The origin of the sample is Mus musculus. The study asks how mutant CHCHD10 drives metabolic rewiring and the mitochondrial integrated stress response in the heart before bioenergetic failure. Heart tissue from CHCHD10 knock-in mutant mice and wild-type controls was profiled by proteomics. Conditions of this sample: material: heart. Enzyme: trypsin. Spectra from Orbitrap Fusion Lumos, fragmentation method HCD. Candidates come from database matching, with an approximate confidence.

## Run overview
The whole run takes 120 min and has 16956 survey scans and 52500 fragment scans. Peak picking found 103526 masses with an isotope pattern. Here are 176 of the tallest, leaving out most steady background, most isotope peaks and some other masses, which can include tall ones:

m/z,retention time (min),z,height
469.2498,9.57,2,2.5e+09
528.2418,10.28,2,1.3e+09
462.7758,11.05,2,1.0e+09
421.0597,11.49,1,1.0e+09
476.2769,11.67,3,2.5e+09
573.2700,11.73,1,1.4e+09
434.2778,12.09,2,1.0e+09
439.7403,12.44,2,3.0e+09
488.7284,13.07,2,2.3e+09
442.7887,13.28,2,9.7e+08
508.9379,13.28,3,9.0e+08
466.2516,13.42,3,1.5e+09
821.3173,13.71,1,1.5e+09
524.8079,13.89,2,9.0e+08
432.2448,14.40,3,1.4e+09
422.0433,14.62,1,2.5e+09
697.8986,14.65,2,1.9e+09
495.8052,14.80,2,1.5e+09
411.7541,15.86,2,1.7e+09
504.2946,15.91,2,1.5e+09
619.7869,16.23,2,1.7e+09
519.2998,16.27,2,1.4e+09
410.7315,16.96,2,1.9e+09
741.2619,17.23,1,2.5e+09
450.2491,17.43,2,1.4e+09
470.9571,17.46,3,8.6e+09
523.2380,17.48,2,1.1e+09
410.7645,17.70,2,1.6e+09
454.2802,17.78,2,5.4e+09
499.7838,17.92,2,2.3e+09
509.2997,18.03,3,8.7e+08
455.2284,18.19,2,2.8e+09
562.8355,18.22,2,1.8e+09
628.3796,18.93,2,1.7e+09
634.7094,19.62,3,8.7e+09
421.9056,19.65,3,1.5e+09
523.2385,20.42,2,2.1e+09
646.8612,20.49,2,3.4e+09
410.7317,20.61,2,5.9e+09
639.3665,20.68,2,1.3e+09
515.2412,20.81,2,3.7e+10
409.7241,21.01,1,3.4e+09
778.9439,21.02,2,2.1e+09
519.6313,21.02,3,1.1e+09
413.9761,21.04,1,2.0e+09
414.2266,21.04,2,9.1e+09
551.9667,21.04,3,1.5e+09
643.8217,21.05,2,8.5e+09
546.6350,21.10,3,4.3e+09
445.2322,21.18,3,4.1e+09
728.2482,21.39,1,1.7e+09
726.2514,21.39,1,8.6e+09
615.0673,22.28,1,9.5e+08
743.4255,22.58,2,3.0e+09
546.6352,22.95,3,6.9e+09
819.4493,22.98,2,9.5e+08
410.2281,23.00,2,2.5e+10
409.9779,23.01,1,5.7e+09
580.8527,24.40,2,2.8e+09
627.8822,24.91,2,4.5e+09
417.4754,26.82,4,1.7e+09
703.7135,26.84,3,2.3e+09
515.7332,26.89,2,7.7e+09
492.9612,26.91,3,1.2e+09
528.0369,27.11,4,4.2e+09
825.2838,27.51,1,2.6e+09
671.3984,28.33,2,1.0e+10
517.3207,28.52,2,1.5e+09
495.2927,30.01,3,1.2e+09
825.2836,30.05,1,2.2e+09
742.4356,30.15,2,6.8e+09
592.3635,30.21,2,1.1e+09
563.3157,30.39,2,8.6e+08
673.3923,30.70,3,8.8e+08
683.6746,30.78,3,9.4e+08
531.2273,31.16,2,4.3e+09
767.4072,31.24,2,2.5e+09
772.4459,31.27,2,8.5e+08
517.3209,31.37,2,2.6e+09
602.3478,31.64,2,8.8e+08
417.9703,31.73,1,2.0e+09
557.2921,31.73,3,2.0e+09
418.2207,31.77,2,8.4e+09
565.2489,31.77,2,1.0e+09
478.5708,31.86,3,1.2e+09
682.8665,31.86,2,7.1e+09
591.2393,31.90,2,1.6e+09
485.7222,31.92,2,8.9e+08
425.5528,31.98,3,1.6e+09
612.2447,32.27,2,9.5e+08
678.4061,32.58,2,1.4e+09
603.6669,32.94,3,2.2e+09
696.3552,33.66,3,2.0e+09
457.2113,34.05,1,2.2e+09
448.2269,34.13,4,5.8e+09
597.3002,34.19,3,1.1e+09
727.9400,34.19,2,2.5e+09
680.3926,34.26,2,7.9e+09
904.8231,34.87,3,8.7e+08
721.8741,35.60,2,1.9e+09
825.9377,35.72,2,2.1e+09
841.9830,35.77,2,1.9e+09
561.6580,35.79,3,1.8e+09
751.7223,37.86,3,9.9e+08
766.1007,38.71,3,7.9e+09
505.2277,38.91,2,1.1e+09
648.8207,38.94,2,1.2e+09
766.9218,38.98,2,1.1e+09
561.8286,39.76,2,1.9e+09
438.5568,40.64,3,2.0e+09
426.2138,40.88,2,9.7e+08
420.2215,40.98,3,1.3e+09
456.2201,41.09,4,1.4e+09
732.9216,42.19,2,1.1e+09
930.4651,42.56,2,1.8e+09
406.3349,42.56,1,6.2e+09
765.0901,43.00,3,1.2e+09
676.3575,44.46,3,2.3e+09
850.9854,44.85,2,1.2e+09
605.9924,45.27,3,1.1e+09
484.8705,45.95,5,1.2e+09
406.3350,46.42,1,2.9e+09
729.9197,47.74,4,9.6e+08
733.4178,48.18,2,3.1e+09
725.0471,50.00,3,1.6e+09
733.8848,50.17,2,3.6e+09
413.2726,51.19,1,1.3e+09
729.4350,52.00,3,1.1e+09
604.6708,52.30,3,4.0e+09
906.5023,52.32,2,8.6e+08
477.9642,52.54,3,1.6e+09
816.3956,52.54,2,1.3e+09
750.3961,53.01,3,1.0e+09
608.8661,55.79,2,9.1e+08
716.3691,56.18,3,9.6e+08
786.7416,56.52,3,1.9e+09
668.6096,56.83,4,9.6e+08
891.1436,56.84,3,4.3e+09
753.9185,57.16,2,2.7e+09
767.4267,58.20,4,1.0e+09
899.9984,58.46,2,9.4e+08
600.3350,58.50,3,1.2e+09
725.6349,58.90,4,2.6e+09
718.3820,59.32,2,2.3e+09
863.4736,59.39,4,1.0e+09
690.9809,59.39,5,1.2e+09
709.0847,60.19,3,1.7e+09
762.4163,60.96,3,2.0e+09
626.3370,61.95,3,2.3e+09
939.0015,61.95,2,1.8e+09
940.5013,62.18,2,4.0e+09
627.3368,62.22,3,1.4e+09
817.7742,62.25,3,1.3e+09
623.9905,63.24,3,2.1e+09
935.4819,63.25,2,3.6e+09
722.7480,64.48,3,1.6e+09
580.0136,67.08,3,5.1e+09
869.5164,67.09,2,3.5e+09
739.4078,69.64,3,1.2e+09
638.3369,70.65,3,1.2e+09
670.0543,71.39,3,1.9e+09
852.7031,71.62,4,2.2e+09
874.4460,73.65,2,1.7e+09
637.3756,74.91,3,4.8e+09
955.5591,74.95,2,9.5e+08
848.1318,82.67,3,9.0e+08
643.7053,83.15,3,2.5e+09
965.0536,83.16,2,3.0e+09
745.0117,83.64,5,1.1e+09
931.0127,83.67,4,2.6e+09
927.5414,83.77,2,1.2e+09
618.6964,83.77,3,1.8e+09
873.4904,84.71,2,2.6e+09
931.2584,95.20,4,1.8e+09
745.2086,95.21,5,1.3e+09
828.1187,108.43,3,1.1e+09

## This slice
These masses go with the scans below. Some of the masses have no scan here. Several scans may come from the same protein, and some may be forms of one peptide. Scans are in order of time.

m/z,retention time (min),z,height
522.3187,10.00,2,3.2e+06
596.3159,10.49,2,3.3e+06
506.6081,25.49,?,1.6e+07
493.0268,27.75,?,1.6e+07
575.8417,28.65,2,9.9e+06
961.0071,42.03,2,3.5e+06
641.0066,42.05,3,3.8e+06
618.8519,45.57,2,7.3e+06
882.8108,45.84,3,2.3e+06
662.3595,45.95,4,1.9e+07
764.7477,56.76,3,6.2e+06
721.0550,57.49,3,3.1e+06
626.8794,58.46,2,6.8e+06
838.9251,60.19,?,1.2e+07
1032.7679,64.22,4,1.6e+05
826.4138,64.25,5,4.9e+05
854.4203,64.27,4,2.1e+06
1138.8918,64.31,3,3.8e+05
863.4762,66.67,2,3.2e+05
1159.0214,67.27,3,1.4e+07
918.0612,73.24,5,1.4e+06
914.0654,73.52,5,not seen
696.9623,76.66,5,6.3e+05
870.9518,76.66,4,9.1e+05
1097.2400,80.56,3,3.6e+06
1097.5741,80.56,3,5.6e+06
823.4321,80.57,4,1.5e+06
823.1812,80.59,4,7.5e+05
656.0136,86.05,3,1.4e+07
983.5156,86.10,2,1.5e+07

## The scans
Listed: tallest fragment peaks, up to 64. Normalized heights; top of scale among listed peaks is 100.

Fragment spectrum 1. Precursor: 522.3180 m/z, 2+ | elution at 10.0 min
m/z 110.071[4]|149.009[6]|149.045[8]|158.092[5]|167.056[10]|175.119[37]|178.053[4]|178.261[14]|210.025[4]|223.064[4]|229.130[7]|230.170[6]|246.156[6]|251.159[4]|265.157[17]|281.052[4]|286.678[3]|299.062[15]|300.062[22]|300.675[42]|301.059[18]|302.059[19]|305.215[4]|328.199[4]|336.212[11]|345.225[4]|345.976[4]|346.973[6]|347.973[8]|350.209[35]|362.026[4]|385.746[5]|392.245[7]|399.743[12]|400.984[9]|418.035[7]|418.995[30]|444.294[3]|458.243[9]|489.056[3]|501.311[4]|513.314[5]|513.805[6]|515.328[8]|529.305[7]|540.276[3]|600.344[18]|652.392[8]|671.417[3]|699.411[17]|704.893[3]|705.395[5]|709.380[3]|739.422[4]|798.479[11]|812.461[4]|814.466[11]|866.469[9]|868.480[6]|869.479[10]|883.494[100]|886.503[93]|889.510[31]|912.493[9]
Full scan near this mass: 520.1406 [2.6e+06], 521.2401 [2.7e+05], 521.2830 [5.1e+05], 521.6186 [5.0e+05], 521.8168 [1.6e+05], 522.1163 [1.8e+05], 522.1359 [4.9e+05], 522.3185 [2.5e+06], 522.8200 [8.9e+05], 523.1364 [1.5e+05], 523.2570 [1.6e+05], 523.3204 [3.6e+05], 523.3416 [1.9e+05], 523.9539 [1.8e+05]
Fragment ions:
y1: 175.119
y2: 246.156
y3: 345.225
y4: 444.294
y5: 515.328
y6: 652.392
b1: 392.245
b2: 529.305
b3: 600.344
b4: 699.411
b4²⁺: 350.209
b5: 798.479
b5²⁺: 399.743
y1-NH3: 158.092
y2-NH3: 229.130
y3-NH3: 328.199
a2: 501.311
a4: 671.417
precursor-H2O²⁺: 513.314
precursor-NH3²⁺: 513.805
imm. H: 110.071
cleaved tag: 305.215
First choice: [TMTpro]-SHAVVAR 99%
From: Serotransferrin (Tf, Q921I1)

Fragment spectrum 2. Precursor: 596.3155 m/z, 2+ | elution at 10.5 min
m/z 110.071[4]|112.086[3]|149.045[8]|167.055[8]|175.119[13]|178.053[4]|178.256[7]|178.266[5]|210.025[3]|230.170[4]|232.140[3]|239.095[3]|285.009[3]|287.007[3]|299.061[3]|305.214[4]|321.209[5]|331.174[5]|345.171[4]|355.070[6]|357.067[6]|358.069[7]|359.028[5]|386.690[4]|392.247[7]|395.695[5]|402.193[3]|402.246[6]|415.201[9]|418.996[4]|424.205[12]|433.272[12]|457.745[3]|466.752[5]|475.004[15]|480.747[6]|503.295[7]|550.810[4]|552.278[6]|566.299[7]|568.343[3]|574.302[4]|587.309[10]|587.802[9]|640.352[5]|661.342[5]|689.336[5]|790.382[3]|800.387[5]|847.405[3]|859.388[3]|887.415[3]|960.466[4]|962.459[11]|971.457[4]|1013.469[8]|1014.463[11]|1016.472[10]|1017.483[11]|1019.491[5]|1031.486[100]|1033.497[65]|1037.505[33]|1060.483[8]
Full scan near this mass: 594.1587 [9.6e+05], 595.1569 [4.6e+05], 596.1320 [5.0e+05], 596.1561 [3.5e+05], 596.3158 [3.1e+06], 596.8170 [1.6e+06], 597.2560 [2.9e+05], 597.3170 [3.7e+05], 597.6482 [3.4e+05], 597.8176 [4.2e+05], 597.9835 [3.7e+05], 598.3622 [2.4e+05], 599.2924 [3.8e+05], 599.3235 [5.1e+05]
Fragment ions:
y1: 175.119
y2: 232.140
y4: 402.246
y5: 503.295
y6: 640.352
y7: 800.387
b1: 392.247
b2: 552.278
b3: 689.336
b4: 790.382
b4²⁺: 395.695
b5: 847.405
b5²⁺: 424.205
b6²⁺: 480.747
b4-H2O²⁺: 386.690
b5-H2O²⁺: 415.201
a3: 661.342
precursor-H2O²⁺: 587.309
precursor-NH3²⁺: 587.802
imm. H: 110.071
imm. R-NH3: 112.086
cleaved tag: 305.214
First choice: [TMTpro]-SC[Carbamidomethyl]HTGLGR 98%
From: Serotransferrin (Tf, Q921I1) (or a close relative)

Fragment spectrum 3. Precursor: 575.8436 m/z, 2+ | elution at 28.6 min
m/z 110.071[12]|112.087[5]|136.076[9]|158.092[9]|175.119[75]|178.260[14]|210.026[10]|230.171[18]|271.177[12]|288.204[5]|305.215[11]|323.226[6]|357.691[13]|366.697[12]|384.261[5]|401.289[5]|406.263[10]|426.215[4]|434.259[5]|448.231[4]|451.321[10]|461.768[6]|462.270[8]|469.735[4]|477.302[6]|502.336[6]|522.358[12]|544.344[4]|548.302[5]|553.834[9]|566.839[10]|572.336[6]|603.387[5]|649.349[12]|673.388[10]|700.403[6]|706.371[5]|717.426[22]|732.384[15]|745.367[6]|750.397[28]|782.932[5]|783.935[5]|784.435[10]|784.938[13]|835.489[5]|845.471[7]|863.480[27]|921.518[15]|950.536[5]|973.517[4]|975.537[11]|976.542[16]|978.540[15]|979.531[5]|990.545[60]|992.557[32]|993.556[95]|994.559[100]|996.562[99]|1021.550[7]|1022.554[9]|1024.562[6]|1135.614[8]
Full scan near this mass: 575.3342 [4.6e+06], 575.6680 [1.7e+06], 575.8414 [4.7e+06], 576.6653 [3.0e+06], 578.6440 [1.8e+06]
Fragment ions:
y1: 175.119
y2: 288.204
y3: 401.289
y4: 502.336
y5: 603.387
y6: 717.426
b1: 434.259
b2: 548.302
b3: 649.349
b4: 750.397
b5: 863.480
y1-NH3: 158.092
y2-NH3: 271.177
y3-NH3: 384.261
y6-NH3: 700.403
b4-H2O: 732.384
b5-H2O: 845.471
a1: 406.263
a5: 835.489
precursor-H2O²⁺: 566.839
imm. R-NH3: 112.087
cleaved tag: 305.215
First choice: [TMTpro]-ENTTLLR 99%
From: Leiomodin-2 (Lmod2, Q3UHZ5)

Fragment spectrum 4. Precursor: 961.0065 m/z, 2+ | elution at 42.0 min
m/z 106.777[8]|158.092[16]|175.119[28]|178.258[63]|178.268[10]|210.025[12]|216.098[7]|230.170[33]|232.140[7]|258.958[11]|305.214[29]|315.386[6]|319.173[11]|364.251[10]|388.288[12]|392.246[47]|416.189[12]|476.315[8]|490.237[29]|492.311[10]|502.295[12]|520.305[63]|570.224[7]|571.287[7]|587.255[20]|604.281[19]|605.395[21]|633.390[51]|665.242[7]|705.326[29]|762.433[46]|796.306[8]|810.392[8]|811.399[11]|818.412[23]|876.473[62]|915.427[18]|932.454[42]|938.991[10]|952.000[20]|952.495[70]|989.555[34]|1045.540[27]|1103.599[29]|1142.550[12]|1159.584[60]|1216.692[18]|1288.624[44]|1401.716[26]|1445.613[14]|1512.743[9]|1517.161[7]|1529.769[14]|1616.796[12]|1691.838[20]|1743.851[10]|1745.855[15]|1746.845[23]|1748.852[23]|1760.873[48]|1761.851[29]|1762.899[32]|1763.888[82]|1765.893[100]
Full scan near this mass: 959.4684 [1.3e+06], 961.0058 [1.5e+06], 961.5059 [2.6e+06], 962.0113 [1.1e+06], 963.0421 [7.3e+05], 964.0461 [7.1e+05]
Fragment ions:
y1: 175.119
y2: 232.140
y3: 319.173
y5: 490.237
y6: 604.281
y7: 705.326
y8: 818.412
y9: 932.454
y10: 1045.540
y11: 1159.584
y12: 1288.624
y13: 1401.716
y14: 1529.769
b1: 392.246
b2: 520.305
b3: 633.390
b4: 762.433
b5: 876.473
b6: 989.555
b7: 1103.599
b8: 1216.692
y1-NH3: 158.092
y4-NH3: 416.189
y6-NH3: 587.255
y9-NH3: 915.427
y11-NH3: 1142.550
y11-H2O²⁺: 571.287
y14-NH3: 1512.743
b2-H2O: 502.295
a1: 364.251
a2: 492.311
a3: 605.395
precursor-H2O²⁺: 952.000
precursor-NH3²⁺: 952.495
TN internal: 216.098
cleaved tag: 305.214
First choice: [TMTpro]-SQIENINLTNGNSGR 99%
From: Leiomodin-2 (Lmod2, Q3UHZ5)

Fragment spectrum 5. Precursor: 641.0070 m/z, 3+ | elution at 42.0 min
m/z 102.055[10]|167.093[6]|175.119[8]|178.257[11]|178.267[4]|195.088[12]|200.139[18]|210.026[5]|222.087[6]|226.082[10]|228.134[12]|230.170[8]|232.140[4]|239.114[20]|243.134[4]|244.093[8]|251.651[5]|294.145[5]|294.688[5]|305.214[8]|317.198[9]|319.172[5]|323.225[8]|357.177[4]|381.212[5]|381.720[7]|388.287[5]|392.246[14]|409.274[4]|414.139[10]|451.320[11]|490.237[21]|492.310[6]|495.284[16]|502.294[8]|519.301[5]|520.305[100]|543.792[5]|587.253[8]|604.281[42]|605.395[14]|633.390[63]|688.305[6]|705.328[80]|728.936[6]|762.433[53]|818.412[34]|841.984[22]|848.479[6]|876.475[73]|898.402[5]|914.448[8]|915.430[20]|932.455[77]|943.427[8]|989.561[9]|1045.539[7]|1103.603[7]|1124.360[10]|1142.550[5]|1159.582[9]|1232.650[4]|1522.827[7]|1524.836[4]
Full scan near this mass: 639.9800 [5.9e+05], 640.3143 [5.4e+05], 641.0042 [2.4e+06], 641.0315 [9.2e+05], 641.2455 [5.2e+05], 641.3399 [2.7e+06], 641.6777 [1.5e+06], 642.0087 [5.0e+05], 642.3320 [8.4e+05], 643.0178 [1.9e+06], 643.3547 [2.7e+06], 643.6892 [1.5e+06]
Same neutral mass as scan 4, in a different charge state and at about the same time. The peaks in common include that scan's y3, y5, y6, y7, y8, y9, y10 and y11.
Fragment ions:
y1: 175.119
y2: 232.140
y3: 319.172
y5: 490.237
y6: 604.281
y7: 705.328
y8: 818.412
y9: 932.455
y10: 1045.539
y11: 1159.582
b1: 392.246
b2: 520.305
b3: 633.390
b4: 762.433
b5: 876.475
b6: 989.561
b7: 1103.603
y6-NH3: 587.253
y7-NH3: 688.305
y9-H2O: 914.448
y9-NH3: 915.430
y11-NH3: 1142.550
b2-H2O: 502.294
a2: 492.310
a3: 605.395
a5: 848.479
NI-CO internal: 200.139
EN-H2O internal: 226.082
NI internal: 228.134
IE internal: 243.134
EN internal: 244.093
IEN internal: 357.177
imm. E: 102.055
cleaved tag: 305.214
First choice: [TMTpro]-SQIENINLTNGNSGR 99%
From: Leiomodin-2 (Lmod2, Q3UHZ5)

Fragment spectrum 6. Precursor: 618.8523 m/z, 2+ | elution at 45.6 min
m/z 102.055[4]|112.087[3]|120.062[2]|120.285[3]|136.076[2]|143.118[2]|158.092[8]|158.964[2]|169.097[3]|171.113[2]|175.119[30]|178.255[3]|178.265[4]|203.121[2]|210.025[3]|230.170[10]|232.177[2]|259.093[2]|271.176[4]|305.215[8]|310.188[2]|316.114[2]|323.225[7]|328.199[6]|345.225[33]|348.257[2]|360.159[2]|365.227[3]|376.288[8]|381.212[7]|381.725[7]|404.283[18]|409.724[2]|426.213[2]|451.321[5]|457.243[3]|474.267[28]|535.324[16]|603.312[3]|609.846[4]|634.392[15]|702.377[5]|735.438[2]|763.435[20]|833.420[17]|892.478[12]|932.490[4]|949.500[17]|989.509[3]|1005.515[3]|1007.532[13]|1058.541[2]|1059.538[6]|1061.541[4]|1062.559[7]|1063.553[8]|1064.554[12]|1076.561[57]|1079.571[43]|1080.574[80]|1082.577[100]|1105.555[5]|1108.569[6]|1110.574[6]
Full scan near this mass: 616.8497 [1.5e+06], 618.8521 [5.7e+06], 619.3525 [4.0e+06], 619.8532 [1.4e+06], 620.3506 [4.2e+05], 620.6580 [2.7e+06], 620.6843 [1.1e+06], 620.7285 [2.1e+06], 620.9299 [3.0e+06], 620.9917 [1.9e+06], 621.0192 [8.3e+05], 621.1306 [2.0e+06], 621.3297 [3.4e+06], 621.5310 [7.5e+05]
Fragment ions:
y1: 175.119
y3: 345.225
y4: 474.267
y5: 603.312
y6: 702.377
y7: 833.420
b1: 404.283
b2: 535.324
b3: 634.392
b4: 763.435
b5: 892.478
b6: 949.500
y1-NH3: 158.092
y2-NH3: 271.176
y3-NH3: 328.199
y4-NH3: 457.243
a1: 376.288
a4: 735.438
precursor-H2O²⁺: 609.846
EEG internal: 316.114
MVE internal: 360.159
imm. E: 102.055
imm. R-NH3: 112.087
cleaved tag: 305.215
First choice: [TMTpro]-VMVEEGLR 99%
From: Phosphatidylserine lipase ABHD16A (Abhd16a, Q9Z1Q2)

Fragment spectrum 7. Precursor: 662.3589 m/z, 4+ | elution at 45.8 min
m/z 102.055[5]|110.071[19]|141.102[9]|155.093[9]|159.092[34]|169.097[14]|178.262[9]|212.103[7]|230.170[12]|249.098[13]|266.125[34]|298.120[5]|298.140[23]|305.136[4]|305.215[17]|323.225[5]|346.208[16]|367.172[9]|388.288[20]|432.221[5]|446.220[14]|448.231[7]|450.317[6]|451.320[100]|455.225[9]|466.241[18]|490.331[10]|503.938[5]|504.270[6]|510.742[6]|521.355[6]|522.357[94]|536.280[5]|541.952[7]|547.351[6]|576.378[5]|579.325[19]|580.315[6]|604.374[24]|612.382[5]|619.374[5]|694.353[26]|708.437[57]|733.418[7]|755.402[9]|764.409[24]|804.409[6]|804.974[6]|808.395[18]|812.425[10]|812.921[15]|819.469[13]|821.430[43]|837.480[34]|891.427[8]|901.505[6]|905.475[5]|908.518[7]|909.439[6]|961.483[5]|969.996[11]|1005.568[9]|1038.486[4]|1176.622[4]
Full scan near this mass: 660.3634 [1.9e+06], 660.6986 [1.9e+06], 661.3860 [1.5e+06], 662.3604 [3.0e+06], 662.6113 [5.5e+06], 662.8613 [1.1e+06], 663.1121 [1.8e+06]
Fragment ions:
y1: 451.320
y2: 522.357
y3: 708.437
y4: 837.480
y5: 908.518
y6: 1005.568
y9²⁺: 804.974
b2: 266.125
b3: 367.172
b4: 466.241
b5: 579.325
b6: 694.353
b7: 808.395
b8: 909.439
b8²⁺: 455.225
b9: 1038.486
b11²⁺: 764.409
b12²⁺: 821.430
b14²⁺: 905.475
b15²⁺: 969.996
y3-NH3²⁺: 346.208
y4-H2O: 819.469
b2-NH3: 249.098
b4-H2O: 448.231
b8-H2O: 891.427
b8-H2O²⁺: 446.220
b9-H2O²⁺: 510.742
b11-H2O²⁺: 755.402
b12-H2O²⁺: 812.425
b12-NH3²⁺: 812.921
b15-NH3²⁺: 961.483
PA-CO internal: 141.102
PA internal: 169.097
NP internal: 212.103
PAE internal: 298.140
GK[TMTpro] internal: 490.331
K[TMTpro]N internal: 547.351
GK[TMTpro]N internal: 604.374
EGK[TMTpro] internal: 619.374
EGK[TMTpro]N internal: 733.418
imm. E: 102.055
imm. H: 110.071
imm. W: 159.092
cleaved tag: 305.215
First choice: HQTVLDNTEGK[TMTpro]NPAEWAK[TMTpro] 99%
From: Serotransferrin (Tf, Q921I1)

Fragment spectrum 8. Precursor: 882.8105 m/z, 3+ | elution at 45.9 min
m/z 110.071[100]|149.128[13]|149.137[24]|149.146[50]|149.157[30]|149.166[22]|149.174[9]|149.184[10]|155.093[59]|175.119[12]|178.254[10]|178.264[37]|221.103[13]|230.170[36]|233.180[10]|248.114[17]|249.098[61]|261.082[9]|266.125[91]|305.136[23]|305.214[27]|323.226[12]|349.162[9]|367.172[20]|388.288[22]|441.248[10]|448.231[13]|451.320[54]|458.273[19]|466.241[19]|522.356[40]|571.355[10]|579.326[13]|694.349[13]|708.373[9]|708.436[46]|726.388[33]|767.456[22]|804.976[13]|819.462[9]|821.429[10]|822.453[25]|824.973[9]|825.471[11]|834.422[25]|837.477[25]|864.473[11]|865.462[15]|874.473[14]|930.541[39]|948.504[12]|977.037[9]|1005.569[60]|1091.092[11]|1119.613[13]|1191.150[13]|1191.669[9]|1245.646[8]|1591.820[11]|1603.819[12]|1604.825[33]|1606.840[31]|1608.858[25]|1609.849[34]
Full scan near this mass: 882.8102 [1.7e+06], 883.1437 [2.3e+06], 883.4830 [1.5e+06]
The same neutral mass as scan 7, in a different charge state and at about the same time. Recurring here: scan 7's b6, b12²⁺, y1, y2, y3, y4, y6 and y9²⁺.
Fragment ions:
y1: 451.320
y2: 522.356
y3: 708.436
y4: 837.477
y6: 1005.569
y7: 1119.613
y9²⁺: 804.976
y12²⁺: 977.037
y14²⁺: 1091.092
y16²⁺: 1191.150
b2: 266.125
b3: 367.172
b4: 466.241
b5: 579.326
b6: 694.349
b12²⁺: 821.429
y4-H2O: 819.462
y8-H2O²⁺: 767.456
b2-H2O: 248.114
b2-NH3: 249.098
b3-H2O: 349.162
b4-H2O: 448.231
imm. H: 110.071
cleaved tag: 305.214
First choice: HQTVLDNTEGK[TMTpro]NPAEWAK[TMTpro] 99%
From: Serotransferrin (Tf, Q921I1)

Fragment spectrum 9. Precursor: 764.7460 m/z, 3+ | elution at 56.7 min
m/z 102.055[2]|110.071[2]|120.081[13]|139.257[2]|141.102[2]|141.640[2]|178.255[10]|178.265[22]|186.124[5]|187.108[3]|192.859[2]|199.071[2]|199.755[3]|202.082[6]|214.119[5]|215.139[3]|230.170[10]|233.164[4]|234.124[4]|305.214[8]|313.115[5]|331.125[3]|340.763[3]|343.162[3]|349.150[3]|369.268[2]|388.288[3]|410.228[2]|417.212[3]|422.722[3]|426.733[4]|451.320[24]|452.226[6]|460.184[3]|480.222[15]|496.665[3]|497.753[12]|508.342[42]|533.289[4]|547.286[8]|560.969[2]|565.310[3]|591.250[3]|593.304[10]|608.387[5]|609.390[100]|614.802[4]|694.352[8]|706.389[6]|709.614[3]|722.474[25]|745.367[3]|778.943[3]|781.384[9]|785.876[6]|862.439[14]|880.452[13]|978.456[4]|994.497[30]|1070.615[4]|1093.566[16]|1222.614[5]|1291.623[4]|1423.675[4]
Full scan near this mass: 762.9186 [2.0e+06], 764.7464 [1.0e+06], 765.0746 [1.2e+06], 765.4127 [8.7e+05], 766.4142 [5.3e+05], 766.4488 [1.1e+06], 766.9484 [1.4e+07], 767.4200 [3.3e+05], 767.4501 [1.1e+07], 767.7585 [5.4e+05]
Fragment ions:
y1: 451.320
y2: 508.342
y3: 609.390
y4: 722.474
y7: 1070.615
b2: 214.119
b3: 343.162
b4: 480.222
b5: 593.304
b6: 694.352
b7: 781.384
b8: 880.452
b9: 994.497
b9²⁺: 497.753
b10: 1093.566
b10²⁺: 547.286
b11: 1222.614
b13: 1423.675
b14²⁺: 785.876
b8-H2O: 862.439
b12-H2O: 1291.623
a2: 186.124
a4: 452.226
a5: 565.310
SV internal: 187.108
SN internal: 202.082
IT internal: 215.139
ESN-H2O internal: 313.115
ESN internal: 331.125
SNF internal: 349.150
imm. E: 102.055
imm. H: 110.071
imm. F: 120.081
cleaved tag: 305.214
First choice: VNEHITSVNVESNFITGK[TMTpro] 99%
From: Leiomodin-2 (Lmod2, Q3UHZ5)

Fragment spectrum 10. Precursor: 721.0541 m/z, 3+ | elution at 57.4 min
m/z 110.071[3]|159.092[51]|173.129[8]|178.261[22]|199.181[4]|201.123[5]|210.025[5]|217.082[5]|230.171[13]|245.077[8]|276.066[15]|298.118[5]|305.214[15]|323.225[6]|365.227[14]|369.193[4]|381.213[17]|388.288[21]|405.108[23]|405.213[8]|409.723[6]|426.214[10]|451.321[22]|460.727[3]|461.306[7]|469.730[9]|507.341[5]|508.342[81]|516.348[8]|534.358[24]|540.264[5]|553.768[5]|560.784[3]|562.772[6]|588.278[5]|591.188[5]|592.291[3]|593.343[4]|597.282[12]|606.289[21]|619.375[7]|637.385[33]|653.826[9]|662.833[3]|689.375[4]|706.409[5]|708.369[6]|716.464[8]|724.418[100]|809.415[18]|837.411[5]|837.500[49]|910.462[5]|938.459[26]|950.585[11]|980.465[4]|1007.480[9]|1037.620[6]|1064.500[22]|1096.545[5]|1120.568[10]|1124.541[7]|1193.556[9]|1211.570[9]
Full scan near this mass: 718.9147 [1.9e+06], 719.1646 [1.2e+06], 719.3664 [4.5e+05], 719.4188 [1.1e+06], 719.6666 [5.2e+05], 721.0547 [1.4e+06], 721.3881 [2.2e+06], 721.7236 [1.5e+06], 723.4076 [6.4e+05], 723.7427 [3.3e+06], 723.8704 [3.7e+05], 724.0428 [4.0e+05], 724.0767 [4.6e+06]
Fragment ions:
y1: 451.321
y2: 508.342
y3: 637.385
y4: 724.418
y5: 837.500
y6: 950.585
y7: 1037.620
b2: 534.358
b4: 809.415
b4²⁺: 405.213
b5: 938.459
b5²⁺: 469.730
b6: 1124.541
b6²⁺: 562.772
b7: 1211.570
b7²⁺: 606.289
b8²⁺: 662.833
y3-H2O: 619.375
y4-H2O: 706.409
b2-H2O: 516.348
b5-H2O²⁺: 460.727
b6-H2O²⁺: 553.768
b7-H2O: 1193.556
b7-H2O²⁺: 597.282
b8-H2O²⁺: 653.826
a5: 910.462
a6: 1096.545
SI-CO internal: 173.129
SI internal: 201.123
SE internal: 217.082
DE internal: 245.077
C[Carbamidomethyl]D internal: 276.066
C[Carbamidomethyl]DE internal: 405.108
C[Carbamidomethyl]DEW internal: 591.188
K[TMTpro]C[Carbamidomethyl] internal: 593.343
K[TMTpro]C[Carbamidomethyl]D internal: 708.369
K[TMTpro]C[Carbamidomethyl]DE internal: 837.411
imm. W: 159.092
cleaved tag: 305.214
First choice: TK[TMTpro]C[Carbamidomethyl]DEWSIISEGK[TMTpro] 99%
From: Serotransferrin (Tf, Q921I1)

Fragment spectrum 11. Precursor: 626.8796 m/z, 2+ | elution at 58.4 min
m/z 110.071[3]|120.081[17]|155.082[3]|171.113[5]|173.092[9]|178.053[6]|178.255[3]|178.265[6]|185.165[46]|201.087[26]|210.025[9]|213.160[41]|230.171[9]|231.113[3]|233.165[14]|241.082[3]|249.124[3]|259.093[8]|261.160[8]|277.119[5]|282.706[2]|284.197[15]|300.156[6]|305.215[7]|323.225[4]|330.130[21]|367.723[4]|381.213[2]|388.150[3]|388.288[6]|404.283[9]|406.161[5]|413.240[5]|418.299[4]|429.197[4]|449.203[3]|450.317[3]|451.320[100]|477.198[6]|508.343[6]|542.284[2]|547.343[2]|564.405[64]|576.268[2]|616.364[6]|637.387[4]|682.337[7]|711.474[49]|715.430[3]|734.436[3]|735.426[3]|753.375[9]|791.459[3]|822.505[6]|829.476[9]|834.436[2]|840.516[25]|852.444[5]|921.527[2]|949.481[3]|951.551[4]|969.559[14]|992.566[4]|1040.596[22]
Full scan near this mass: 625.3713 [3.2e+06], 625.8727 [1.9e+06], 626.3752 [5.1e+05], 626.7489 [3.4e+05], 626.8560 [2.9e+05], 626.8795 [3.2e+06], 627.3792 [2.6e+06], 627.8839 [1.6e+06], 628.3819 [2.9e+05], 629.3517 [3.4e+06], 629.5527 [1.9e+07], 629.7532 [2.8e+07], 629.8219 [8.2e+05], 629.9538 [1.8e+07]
Fragment ions:
y1: 451.320
y2: 564.405
y3: 711.474
y4: 840.516
y5: 969.559
y6: 1040.596
b2: 213.160
b3: 284.197
b4: 413.240
b5: 542.284
y4-H2O: 822.505
y5-H2O: 951.551
a2: 185.165
VA internal: 171.113
AE-CO internal: 173.092
AE internal: 201.087
FL-CO internal: 233.165
EE-H2O internal: 241.082
EF-CO internal: 249.124
EE internal: 259.093
FL internal: 261.160
EF internal: 277.119
VAE internal: 300.156
AEE internal: 330.130
EEF-H2O internal: 388.150
EEF internal: 406.161
VAEE internal: 429.197
AEEF internal: 477.198
imm. F: 120.081
cleaved tag: 305.215
First choice: IVAEEFLK[TMTpro] 99%
From: Actin-related protein 2/3 complex subunit 4 (Arpc4, P59999)

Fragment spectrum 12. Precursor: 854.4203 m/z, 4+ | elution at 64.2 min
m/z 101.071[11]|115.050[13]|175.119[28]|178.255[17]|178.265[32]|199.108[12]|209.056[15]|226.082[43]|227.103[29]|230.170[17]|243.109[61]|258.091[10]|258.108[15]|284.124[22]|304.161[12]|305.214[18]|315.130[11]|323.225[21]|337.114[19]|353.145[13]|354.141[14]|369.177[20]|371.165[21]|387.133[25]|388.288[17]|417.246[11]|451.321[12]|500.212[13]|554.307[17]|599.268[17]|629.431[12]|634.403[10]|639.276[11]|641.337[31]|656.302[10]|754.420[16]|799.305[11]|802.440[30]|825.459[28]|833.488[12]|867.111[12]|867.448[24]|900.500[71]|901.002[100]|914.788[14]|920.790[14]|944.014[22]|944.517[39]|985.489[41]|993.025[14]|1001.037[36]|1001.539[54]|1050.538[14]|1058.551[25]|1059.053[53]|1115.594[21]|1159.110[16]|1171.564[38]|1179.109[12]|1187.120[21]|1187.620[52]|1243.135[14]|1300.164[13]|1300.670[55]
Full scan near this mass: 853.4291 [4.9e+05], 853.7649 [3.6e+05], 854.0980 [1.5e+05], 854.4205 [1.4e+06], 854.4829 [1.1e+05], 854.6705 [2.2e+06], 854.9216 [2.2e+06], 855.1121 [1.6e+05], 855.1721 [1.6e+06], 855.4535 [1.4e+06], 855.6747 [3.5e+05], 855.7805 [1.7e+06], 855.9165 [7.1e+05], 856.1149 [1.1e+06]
Fragment ions:
y1: 175.119
y2: 304.161
y3: 417.246
y4: 554.307
y5: 641.337
y6: 754.420
y7: 825.459
y8: 985.489
y9: 1171.564
y10²⁺: 802.440
y12²⁺: 900.500
y13²⁺: 944.014
y14²⁺: 1001.037
y15²⁺: 1058.551
y18²⁺: 1187.120
y20²⁺: 1300.164
y20³⁺: 867.111
b2: 243.109
b3: 371.165
b4: 500.212
b6: 656.302
y19-NH3²⁺: 1243.135
b2-NH3: 226.082
b3-NH3: 354.141
b6-NH3: 639.276
b7-NH3: 799.305
PE-CO internal: 199.108
PE internal: 227.103
C[Carbamidomethyl]P internal: 258.091
QE internal: 258.108
PEG internal: 284.124
QEG internal: 315.130
C[Carbamidomethyl]PE internal: 387.133
PEGSID internal: 599.268
PVK[TMTpro] internal: 629.431
imm. Q: 101.071
cleaved tag: 305.214
y20³⁺+i: 867.448
y12²⁺+i: 901.002
y13²⁺+i: 944.517
y14²⁺+i: 1001.539
y15²⁺+i: 1059.053
y18²⁺+i: 1187.620
First choice: NQQEGVC[Carbamidomethyl]PEGSIDNSPVK[TMTpro]WC[Carbamidomethyl]ALSHLER 99%
From: Serotransferrin (Tf, Q921I1)

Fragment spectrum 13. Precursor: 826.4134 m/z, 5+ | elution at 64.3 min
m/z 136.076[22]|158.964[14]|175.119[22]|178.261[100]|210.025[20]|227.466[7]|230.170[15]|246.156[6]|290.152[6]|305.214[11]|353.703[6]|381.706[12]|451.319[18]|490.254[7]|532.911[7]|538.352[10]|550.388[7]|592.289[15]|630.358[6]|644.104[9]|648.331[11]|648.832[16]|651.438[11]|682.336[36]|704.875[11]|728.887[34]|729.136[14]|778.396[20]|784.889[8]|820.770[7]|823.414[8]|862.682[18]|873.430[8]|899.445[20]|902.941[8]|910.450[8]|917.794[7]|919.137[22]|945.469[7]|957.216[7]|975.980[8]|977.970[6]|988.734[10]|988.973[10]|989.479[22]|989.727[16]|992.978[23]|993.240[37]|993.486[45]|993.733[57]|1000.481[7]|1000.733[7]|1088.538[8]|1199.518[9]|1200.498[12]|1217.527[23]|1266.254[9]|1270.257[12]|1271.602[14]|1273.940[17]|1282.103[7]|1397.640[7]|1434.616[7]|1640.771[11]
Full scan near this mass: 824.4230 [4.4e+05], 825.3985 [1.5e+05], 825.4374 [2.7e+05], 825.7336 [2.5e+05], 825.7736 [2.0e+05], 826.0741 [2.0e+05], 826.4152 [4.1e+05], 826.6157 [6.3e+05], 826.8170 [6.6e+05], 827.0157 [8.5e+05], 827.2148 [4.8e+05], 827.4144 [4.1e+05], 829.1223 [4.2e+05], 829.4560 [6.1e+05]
Fragment ions:
y1: 175.119
y2: 246.156
y5: 682.336
y9: 1217.527
b4²⁺: 381.706
b8²⁺: 648.331
b9²⁺: 704.875
b10²⁺: 784.889
y9-H2O: 1199.518
y9-NH3: 1200.498
b3-NH3: 630.358
b5-NH3: 873.430
imm. Y: 136.076
cleaved tag: 305.214
b8²⁺+i: 648.832
First choice: [TMTpro]-ADRDQYELLC[Carbamidomethyl]LDNTRK[TMTpro]PVDQYEDC[Carbamidomethyl]YLAR 90%
From: Serotransferrin (Tf, Q921I1)

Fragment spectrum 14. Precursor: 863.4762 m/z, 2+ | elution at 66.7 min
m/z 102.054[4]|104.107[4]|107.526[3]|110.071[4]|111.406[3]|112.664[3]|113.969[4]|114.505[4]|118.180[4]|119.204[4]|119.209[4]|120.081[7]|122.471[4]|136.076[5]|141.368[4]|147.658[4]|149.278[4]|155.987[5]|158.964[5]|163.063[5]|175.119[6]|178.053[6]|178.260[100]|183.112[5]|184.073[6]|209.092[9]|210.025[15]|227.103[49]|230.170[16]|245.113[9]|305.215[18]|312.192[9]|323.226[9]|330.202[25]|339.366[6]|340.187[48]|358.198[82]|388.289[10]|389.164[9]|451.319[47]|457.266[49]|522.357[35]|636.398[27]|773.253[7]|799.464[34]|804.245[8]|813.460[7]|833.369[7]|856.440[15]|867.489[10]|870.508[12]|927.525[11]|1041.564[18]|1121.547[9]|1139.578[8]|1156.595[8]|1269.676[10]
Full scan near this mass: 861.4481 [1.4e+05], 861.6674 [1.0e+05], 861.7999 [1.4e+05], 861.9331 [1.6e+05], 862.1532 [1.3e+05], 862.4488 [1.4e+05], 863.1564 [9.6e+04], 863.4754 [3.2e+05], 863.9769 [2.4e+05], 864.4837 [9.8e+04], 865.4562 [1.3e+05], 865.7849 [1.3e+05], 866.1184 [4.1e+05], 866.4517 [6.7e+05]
Fragment ions:
y1: 451.319
y2: 522.357
y3: 636.398
y4: 799.464
y5: 870.508
y6: 927.525
y7: 1041.564
y8: 1156.595
y9: 1269.676
b2: 245.113
b3: 358.198
b4: 457.266
b8: 856.440
b2-H2O: 227.103
b3-H2O: 340.187
a3: 330.202
imm. Y: 136.076
cleaved tag: 305.215
First choice: [Acetyl]-TTLVLDNGAYNAK[TMTpro] 99%
From: Actin-related protein 6 (Actr6, Q9D864)

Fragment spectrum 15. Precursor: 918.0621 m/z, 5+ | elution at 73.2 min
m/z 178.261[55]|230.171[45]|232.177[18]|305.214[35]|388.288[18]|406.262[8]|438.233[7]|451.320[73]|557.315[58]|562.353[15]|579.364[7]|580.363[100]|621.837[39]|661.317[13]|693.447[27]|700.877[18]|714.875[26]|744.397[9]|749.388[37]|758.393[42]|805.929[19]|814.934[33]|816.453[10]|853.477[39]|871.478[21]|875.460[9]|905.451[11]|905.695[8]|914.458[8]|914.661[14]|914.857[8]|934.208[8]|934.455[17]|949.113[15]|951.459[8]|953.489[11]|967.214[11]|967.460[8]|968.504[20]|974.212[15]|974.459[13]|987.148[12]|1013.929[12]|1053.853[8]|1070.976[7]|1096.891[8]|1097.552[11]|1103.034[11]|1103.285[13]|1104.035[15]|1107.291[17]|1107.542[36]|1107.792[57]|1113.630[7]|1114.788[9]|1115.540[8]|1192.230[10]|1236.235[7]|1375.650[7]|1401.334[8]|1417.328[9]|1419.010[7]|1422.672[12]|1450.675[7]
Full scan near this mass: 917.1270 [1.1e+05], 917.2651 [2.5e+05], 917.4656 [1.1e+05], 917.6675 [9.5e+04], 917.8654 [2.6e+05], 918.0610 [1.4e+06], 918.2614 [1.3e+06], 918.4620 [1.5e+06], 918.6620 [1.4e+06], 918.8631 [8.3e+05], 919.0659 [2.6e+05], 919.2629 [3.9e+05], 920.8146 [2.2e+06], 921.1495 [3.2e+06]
Fragment ions:
y1: 451.320
y2: 580.363
y3: 693.447
y4: 853.477
y5: 968.504
y8²⁺: 661.317
y9: 1450.675
y14²⁺: 1013.929
y19³⁺: 949.113
y23³⁺: 1115.540
b1: 406.262
b4: 1113.630
b4²⁺: 557.315
b5²⁺: 621.837
b6²⁺: 714.875
b7²⁺: 758.393
b8²⁺: 814.934
b9²⁺: 871.478
b13³⁺: 816.453
y2-H2O: 562.353
b7-H2O²⁺: 749.388
b8-H2O²⁺: 805.929
precursor-H2O⁵⁺: 914.458
precursor-NH3⁵⁺: 914.661
cleaved tag: 305.214
precursor-NH3⁵⁺+i: 914.857
First choice: [TMTpro]-TK[TMTpro]C[Carbamidomethyl]DEWSIISEGK[TMTpro]IEC[Carbamidomethyl]ESAETTEDC[Carbamidomethyl]IEK[TMTpro] and a sodium ion in place of a proton (+21.982 Da), position not fixed by the fragments 90%
From: Serotransferrin (Tf, Q921I1)

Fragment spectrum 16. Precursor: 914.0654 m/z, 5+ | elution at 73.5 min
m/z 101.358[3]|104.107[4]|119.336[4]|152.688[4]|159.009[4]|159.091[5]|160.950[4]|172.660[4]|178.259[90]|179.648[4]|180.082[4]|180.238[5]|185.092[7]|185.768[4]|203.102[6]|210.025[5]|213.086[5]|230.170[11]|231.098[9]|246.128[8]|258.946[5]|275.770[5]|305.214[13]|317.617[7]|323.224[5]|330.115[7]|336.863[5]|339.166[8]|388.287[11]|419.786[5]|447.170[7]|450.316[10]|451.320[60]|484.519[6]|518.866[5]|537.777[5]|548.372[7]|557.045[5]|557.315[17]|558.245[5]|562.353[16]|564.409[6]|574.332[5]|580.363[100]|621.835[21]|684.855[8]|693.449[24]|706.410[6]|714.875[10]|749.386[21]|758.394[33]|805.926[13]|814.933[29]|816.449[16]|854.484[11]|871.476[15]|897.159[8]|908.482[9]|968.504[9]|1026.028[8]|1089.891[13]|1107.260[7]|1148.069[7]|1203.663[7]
Fragment ions:
y1: 451.320
y2: 580.363
y3: 693.449
y5: 968.504
b2²⁺: 419.786
b4²⁺: 557.315
b5²⁺: 621.835
b6²⁺: 714.875
b7²⁺: 758.394
b8²⁺: 814.933
b9²⁺: 871.476
b13³⁺: 816.449
b15³⁺: 897.159
y2-H2O: 562.353
b7-H2O²⁺: 749.386
b8-H2O²⁺: 805.926
TT-H2O internal: 185.092
TT internal: 203.102
ET-H2O internal: 213.086
ET internal: 231.098
TTED internal: 447.170
SEGK[TMTpro] internal: 706.410
imm. W: 159.091
cleaved tag: 305.214
First choice: [TMTpro]-TK[TMTpro]C[Carbamidomethyl]DEWSIISEGK[TMTpro]IEC[Carbamidomethyl]ESAETTEDC[Carbamidomethyl]IEK[TMTpro] with an M+2 precursor 90%
From: Serotransferrin (Tf, Q921I1)

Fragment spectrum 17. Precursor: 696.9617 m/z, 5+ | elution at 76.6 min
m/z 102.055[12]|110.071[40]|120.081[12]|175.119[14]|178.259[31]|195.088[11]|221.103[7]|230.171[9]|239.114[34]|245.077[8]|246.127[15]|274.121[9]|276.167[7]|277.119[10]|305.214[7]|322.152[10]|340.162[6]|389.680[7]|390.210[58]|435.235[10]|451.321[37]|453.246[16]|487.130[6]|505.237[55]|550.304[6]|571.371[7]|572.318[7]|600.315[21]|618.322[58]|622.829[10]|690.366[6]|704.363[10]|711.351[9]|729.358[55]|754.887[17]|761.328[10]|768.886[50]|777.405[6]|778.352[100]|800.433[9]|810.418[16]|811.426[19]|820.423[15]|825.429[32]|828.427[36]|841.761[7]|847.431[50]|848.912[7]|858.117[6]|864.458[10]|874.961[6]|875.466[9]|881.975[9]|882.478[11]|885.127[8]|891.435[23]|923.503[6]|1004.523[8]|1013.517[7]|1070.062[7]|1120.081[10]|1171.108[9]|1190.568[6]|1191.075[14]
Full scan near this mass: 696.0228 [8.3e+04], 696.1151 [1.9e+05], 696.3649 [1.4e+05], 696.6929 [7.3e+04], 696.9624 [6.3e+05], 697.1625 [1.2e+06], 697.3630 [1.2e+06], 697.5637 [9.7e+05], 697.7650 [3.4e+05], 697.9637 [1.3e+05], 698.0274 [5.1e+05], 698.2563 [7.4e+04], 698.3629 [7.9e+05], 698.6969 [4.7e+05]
Fragment ions:
y1: 175.119
y2: 276.167
y3: 390.210
y4: 505.237
y5: 618.322
y6: 778.352
y6²⁺: 389.680
y7: 891.435
y8: 1004.523
y18³⁺: 847.431
y19³⁺: 885.127
b2: 239.114
b3: 340.162
b4: 453.246
b5: 600.315
b6: 729.358
b7: 828.427
y6-NH3: 761.328
b2-H2O: 221.103
b3-H2O: 322.152
b4-H2O: 435.235
b6-H2O: 711.351
b7-H2O: 810.418
b8-H2O: 923.503
a5: 572.318
a7: 800.433
LC[Carbamidomethyl]-CO internal: 246.127
LC[Carbamidomethyl] internal: 274.121
FE internal: 277.119
imm. E: 102.055
imm. H: 110.071
imm. F: 120.081
cleaved tag: 305.214
First choice: HTTIFEVLPEK[TMTpro]ADRDQYELLC[Carbamidomethyl]LDNTR 99%
From: Serotransferrin (Tf, Q921I1)

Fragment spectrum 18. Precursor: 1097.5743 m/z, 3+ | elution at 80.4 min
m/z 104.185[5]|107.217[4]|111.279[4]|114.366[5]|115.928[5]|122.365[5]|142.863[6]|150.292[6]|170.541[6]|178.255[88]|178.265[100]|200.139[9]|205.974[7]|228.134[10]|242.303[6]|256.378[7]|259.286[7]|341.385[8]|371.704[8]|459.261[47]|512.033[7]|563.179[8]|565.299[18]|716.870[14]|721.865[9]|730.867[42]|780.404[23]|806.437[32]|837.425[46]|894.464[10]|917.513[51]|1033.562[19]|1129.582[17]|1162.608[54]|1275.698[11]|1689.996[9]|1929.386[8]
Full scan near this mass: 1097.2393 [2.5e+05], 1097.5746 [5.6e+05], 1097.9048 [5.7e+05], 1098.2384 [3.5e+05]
Fragment ions:
y7: 806.437
y9: 1033.562
y10: 1162.608
y11: 1275.698
b5: 917.513
b5²⁺: 459.261
b7: 1129.582
b7²⁺: 565.299
b10²⁺: 730.867
b11²⁺: 780.404
b12²⁺: 837.425
b10-H2O²⁺: 721.865
NL-CO internal: 200.139
NL internal: 228.134
First choice: [TMTpro]-IRNNDPDTTEVNLNNIENITTQTLSR with an M+1 precursor 90%
From: Leiomodin-2 (Lmod2, Q3UHZ5)

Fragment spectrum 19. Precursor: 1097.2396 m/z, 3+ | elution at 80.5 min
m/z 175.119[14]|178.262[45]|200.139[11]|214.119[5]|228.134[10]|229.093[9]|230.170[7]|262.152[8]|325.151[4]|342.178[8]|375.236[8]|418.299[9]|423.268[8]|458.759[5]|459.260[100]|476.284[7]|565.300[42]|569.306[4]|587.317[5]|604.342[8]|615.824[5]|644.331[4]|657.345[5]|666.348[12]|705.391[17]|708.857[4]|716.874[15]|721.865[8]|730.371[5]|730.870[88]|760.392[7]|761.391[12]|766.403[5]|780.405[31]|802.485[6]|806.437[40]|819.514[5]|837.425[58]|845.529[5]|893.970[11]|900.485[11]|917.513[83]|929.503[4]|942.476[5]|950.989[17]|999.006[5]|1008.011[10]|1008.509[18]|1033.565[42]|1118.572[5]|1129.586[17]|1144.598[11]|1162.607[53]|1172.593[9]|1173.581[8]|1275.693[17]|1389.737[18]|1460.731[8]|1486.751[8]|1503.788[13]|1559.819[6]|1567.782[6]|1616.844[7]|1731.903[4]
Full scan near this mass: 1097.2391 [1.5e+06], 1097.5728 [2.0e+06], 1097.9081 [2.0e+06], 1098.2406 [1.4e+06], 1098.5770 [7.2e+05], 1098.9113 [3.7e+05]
Fragment ions:
y1: 175.119
y2: 262.152
y3: 375.236
y4: 476.284
y5: 604.342
y6: 705.391
y7: 806.437
y9: 1033.565
y10: 1162.607
y11: 1275.693
y12: 1389.737
y13: 1503.788
b1: 418.299
b4: 802.485
b5: 917.513
b5²⁺: 459.260
b7: 1129.586
b7²⁺: 565.300
b8²⁺: 615.824
b9²⁺: 666.348
b10: 1460.731
b10²⁺: 730.870
b11²⁺: 780.405
b12²⁺: 837.425
b13²⁺: 893.970
b14²⁺: 950.989
b15²⁺: 1008.011
y5-NH3: 587.317
y10-H2O: 1144.598
y13-NH3: 1486.751
b5-NH3: 900.485
b9-H2O²⁺: 657.345
b10-H2O²⁺: 721.865
b14-NH3²⁺: 942.476
b15-H2O²⁺: 999.006
NL-CO internal: 200.139
VN internal: 214.119
NL internal: 228.134
NN internal: 229.093
NLN internal: 342.178
b15²⁺+i: 1008.509
First choice: [TMTpro]-IRNNDPDTTEVNLNNIENITTQTLSR 99%
From: Leiomodin-2 (Lmod2, Q3UHZ5)

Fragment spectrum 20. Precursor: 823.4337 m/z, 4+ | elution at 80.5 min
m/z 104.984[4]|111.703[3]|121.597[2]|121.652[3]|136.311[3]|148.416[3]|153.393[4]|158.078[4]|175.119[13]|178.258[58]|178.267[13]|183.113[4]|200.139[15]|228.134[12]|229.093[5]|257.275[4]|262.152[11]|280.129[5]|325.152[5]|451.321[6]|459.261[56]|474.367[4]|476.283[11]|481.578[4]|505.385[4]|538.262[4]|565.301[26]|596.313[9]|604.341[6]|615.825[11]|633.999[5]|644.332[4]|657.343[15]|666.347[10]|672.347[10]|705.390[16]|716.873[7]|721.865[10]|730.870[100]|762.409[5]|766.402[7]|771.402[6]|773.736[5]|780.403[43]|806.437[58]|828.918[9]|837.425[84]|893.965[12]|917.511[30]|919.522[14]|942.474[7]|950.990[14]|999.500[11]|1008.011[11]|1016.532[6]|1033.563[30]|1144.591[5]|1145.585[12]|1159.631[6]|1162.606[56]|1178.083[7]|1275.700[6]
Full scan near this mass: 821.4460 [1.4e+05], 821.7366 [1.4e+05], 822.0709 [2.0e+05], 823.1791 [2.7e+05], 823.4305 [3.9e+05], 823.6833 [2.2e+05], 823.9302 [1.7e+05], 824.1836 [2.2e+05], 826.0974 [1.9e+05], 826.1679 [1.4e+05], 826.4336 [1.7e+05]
Fragment ions:
y1: 175.119
y2: 262.152
y4: 476.283
y5: 604.341
y6: 705.390
y7: 806.437
y8: 919.522
y9: 1033.563
y10: 1162.606
y11: 1275.700
b5: 917.511
b5²⁺: 459.261
b7²⁺: 565.301
b8²⁺: 615.825
b9²⁺: 666.347
b10²⁺: 730.870
b11²⁺: 780.403
b12²⁺: 837.425
b13²⁺: 893.965
b14²⁺: 950.990
b15²⁺: 1008.011
y9-NH3: 1016.532
y10-H2O: 1144.591
y10-NH3: 1145.585
b9-H2O²⁺: 657.343
b10-H2O²⁺: 721.865
b11-H2O²⁺: 771.402
b12-NH3²⁺: 828.918
b14-NH3²⁺: 942.474
b15-NH3²⁺: 999.500
NL-CO internal: 200.139
NL internal: 228.134
NN internal: 229.093
First choice: [TMTpro]-IRNNDPDTTEVNLNNIENITTQTLSR with an M+1 precursor 99%
From: Leiomodin-2 (Lmod2, Q3UHZ5)

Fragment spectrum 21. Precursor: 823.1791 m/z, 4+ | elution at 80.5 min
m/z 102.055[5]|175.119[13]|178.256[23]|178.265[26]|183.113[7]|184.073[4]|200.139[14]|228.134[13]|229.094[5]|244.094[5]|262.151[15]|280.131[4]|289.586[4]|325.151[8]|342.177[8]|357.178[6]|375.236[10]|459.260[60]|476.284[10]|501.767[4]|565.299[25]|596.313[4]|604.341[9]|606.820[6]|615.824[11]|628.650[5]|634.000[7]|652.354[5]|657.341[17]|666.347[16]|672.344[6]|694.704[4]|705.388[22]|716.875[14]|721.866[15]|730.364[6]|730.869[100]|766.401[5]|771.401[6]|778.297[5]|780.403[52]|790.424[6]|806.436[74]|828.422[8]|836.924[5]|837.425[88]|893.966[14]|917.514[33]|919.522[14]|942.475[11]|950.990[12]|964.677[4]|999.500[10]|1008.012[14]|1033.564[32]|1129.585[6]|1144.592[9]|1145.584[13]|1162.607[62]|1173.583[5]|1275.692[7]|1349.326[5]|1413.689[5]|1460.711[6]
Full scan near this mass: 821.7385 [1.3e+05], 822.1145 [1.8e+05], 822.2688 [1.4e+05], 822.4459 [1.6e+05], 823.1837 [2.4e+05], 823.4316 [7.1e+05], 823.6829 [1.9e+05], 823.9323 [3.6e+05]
The same neutral mass as scan 19, in a different charge state and at about the same time. Recurring here: scan 19's y3, y4, y5, y6, y7, y9, y10 and y11.
Fragment ions:
y1: 175.119
y2: 262.151
y3: 375.236
y4: 476.284
y5: 604.341
y6: 705.388
y7: 806.436
y8: 919.522
y9: 1033.564
y10: 1162.607
y11: 1275.692
b5: 917.514
b5²⁺: 459.260
b7: 1129.585
b7²⁺: 565.299
b8²⁺: 615.824
b9²⁺: 666.347
b10²⁺: 730.869
b11²⁺: 780.403
b12²⁺: 837.425
b13²⁺: 893.966
b14²⁺: 950.990
b15²⁺: 1008.012
y10-H2O: 1144.592
y10-NH3: 1145.584
b8-H2O²⁺: 606.820
b9-H2O²⁺: 657.341
b10-H2O²⁺: 721.866
b11-H2O²⁺: 771.401
b12-H2O²⁺: 828.422
b14-NH3²⁺: 942.475
b15-NH3²⁺: 999.500
NL-CO internal: 200.139
NL internal: 228.134
NN internal: 229.094
EN internal: 244.094
NLN internal: 342.177
NIE internal: 357.178
imm. E: 102.055
First choice: [TMTpro]-IRNNDPDTTEVNLNNIENITTQTLSR 99%
From: Leiomodin-2 (Lmod2, Q3UHZ5)

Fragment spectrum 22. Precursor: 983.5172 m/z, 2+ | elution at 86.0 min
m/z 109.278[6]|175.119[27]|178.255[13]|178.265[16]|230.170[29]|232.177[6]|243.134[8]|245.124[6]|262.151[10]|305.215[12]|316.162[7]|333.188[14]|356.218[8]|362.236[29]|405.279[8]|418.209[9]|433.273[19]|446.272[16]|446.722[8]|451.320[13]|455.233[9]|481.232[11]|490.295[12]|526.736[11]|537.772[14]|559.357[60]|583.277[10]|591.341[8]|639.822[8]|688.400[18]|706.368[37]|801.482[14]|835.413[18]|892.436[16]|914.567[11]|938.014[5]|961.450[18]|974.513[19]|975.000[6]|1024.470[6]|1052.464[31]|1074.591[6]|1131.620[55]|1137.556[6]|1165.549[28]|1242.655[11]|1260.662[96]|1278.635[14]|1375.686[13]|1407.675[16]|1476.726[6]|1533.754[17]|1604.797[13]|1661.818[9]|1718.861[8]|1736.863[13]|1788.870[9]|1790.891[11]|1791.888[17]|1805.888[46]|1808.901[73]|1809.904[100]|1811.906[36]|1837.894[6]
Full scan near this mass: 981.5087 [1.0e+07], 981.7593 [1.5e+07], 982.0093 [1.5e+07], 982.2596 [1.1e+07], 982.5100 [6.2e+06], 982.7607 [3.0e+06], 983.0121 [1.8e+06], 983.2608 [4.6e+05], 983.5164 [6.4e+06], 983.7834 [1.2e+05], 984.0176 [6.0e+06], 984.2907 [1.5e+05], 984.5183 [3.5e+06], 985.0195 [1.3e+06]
Fragment ions:
y1: 175.119
y2: 262.151
y3: 333.188
y4: 446.272
y5: 559.357
y6: 688.400
y7: 801.482
y8: 914.567
y9: 1074.591
y10: 1131.620
y11: 1260.662
y12: 1375.686
y13: 1476.726
y14: 1533.754
y15: 1604.797
b1: 362.236
b2: 433.273
b3: 490.295
b4: 591.341
b5: 706.368
b6: 835.413
b7: 892.436
b8: 1052.464
b9: 1165.549
b10: 1278.635
b11: 1407.675
y2-NH3: 245.124
y3-NH3: 316.162
y11-H2O: 1242.655
a2: 405.279
a8: 1024.470
a9: 1137.556
precursor-H2O²⁺: 974.513
precursor-NH3²⁺: 975.000
IE internal: 243.134
LIE internal: 356.218
cleaved tag: 305.215
First choice: [TMTpro]-GAGTDEGC[Carbamidomethyl]LIEILASR 99%
From: Annexin A4 (Anxa4, P97429)

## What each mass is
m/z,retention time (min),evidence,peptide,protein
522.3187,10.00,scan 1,[TMTpro]-SHAVVAR,Tf
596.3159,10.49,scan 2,[TMTpro]-SC[Carbamidomethyl]HTGLGR,Tf (or a close relative)
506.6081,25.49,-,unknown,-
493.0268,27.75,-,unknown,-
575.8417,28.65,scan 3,[TMTpro]-ENTTLLR,Lmod2
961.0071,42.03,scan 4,[TMTpro]-SQIENINLTNGNSGR,Lmod2
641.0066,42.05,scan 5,[TMTpro]-SQIENINLTNGNSGR,Lmod2
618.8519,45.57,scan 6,[TMTpro]-VMVEEGLR,Abhd16a
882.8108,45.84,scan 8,HQTVLDNTEGK[TMTpro]NPAEWAK[TMTpro],Tf
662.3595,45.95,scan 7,HQTVLDNTEGK[TMTpro]NPAEWAK[TMTpro],Tf
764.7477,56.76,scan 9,VNEHITSVNVESNFITGK[TMTpro],Lmod2
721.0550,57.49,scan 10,TK[TMTpro]C[Carbamidomethyl]DEWSIISEGK[TMTpro],Tf
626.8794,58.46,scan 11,IVAEEFLK[TMTpro],Arpc4
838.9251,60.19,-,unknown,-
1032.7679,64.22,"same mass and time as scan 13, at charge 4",[TMTpro]-ADRDQYELLC[Carbamidomethyl]LDNTRK[TMTpro]PVDQYEDC[Carbamidomethyl]YLAR,Tf
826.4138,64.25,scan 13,[TMTpro]-ADRDQYELLC[Carbamidomethyl]LDNTRK[TMTpro]PVDQYEDC[Carbamidomethyl]YLAR,Tf
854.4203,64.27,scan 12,NQQEGVC[Carbamidomethyl]PEGSIDNSPVK[TMTpro]WC[Carbamidomethyl]ALSHLER,Tf
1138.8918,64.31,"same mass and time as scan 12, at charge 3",NQQEGVC[Carbamidomethyl]PEGSIDNSPVK[TMTpro]WC[Carbamidomethyl]ALSHLER,Tf
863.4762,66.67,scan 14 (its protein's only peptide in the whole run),[Acetyl]-TTLVLDNGAYNAK[TMTpro],Actr6 (rests on one peptide)
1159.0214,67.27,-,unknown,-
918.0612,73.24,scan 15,[TMTpro]-TK[TMTpro]C[Carbamidomethyl]DEWSIISEGK[TMTpro]IEC[Carbamidomethyl]ESAETTEDC[Carbamidomethyl]IEK[TMTpro] with a sodium ion in place of a proton (+21.982 Da); the site is not settled,Tf
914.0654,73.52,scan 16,[TMTpro]-TK[TMTpro]C[Carbamidomethyl]DEWSIISEGK[TMTpro]IEC[Carbamidomethyl]ESAETTEDC[Carbamidomethyl]IEK[TMTpro] with an M+2 precursor,Tf
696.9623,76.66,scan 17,HTTIFEVLPEK[TMTpro]ADRDQYELLC[Carbamidomethyl]LDNTR,Tf
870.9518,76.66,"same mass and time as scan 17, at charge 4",HTTIFEVLPEK[TMTpro]ADRDQYELLC[Carbamidomethyl]LDNTR,Tf
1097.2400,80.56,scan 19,[TMTpro]-IRNNDPDTTEVNLNNIENITTQTLSR,Lmod2
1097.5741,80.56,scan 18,[TMTpro]-IRNNDPDTTEVNLNNIENITTQTLSR with an M+1 precursor,Lmod2
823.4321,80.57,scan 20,[TMTpro]-IRNNDPDTTEVNLNNIENITTQTLSR with an M+1 precursor,Lmod2
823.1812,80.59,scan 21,[TMTpro]-IRNNDPDTTEVNLNNIENITTQTLSR,Lmod2
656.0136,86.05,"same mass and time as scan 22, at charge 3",[TMTpro]-GAGTDEGC[Carbamidomethyl]LIEILASR,Anxa4
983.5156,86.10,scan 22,[TMTpro]-GAGTDEGC[Carbamidomethyl]LIEILASR,Anxa4

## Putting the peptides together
- Scans 1, 2, 7, 8, 10, 12, 13, 15, 16 and 17: 8 peptides of Serotransferrin (Tf, Q921I1). These scans cover residues 136-143, 226-264, 267-273, 344-398 and 555-572 of its 697 residues. 1 of the peptides could also come from a close relative.
- Scans 3, 4, 5, 9, 18, 19, 20 and 21: 4 peptides of Leiomodin-2 (Lmod2, Q3UHZ5). These scans cover residues 172-186, 213-238, 273-290 and 331-337 of its 550 residues.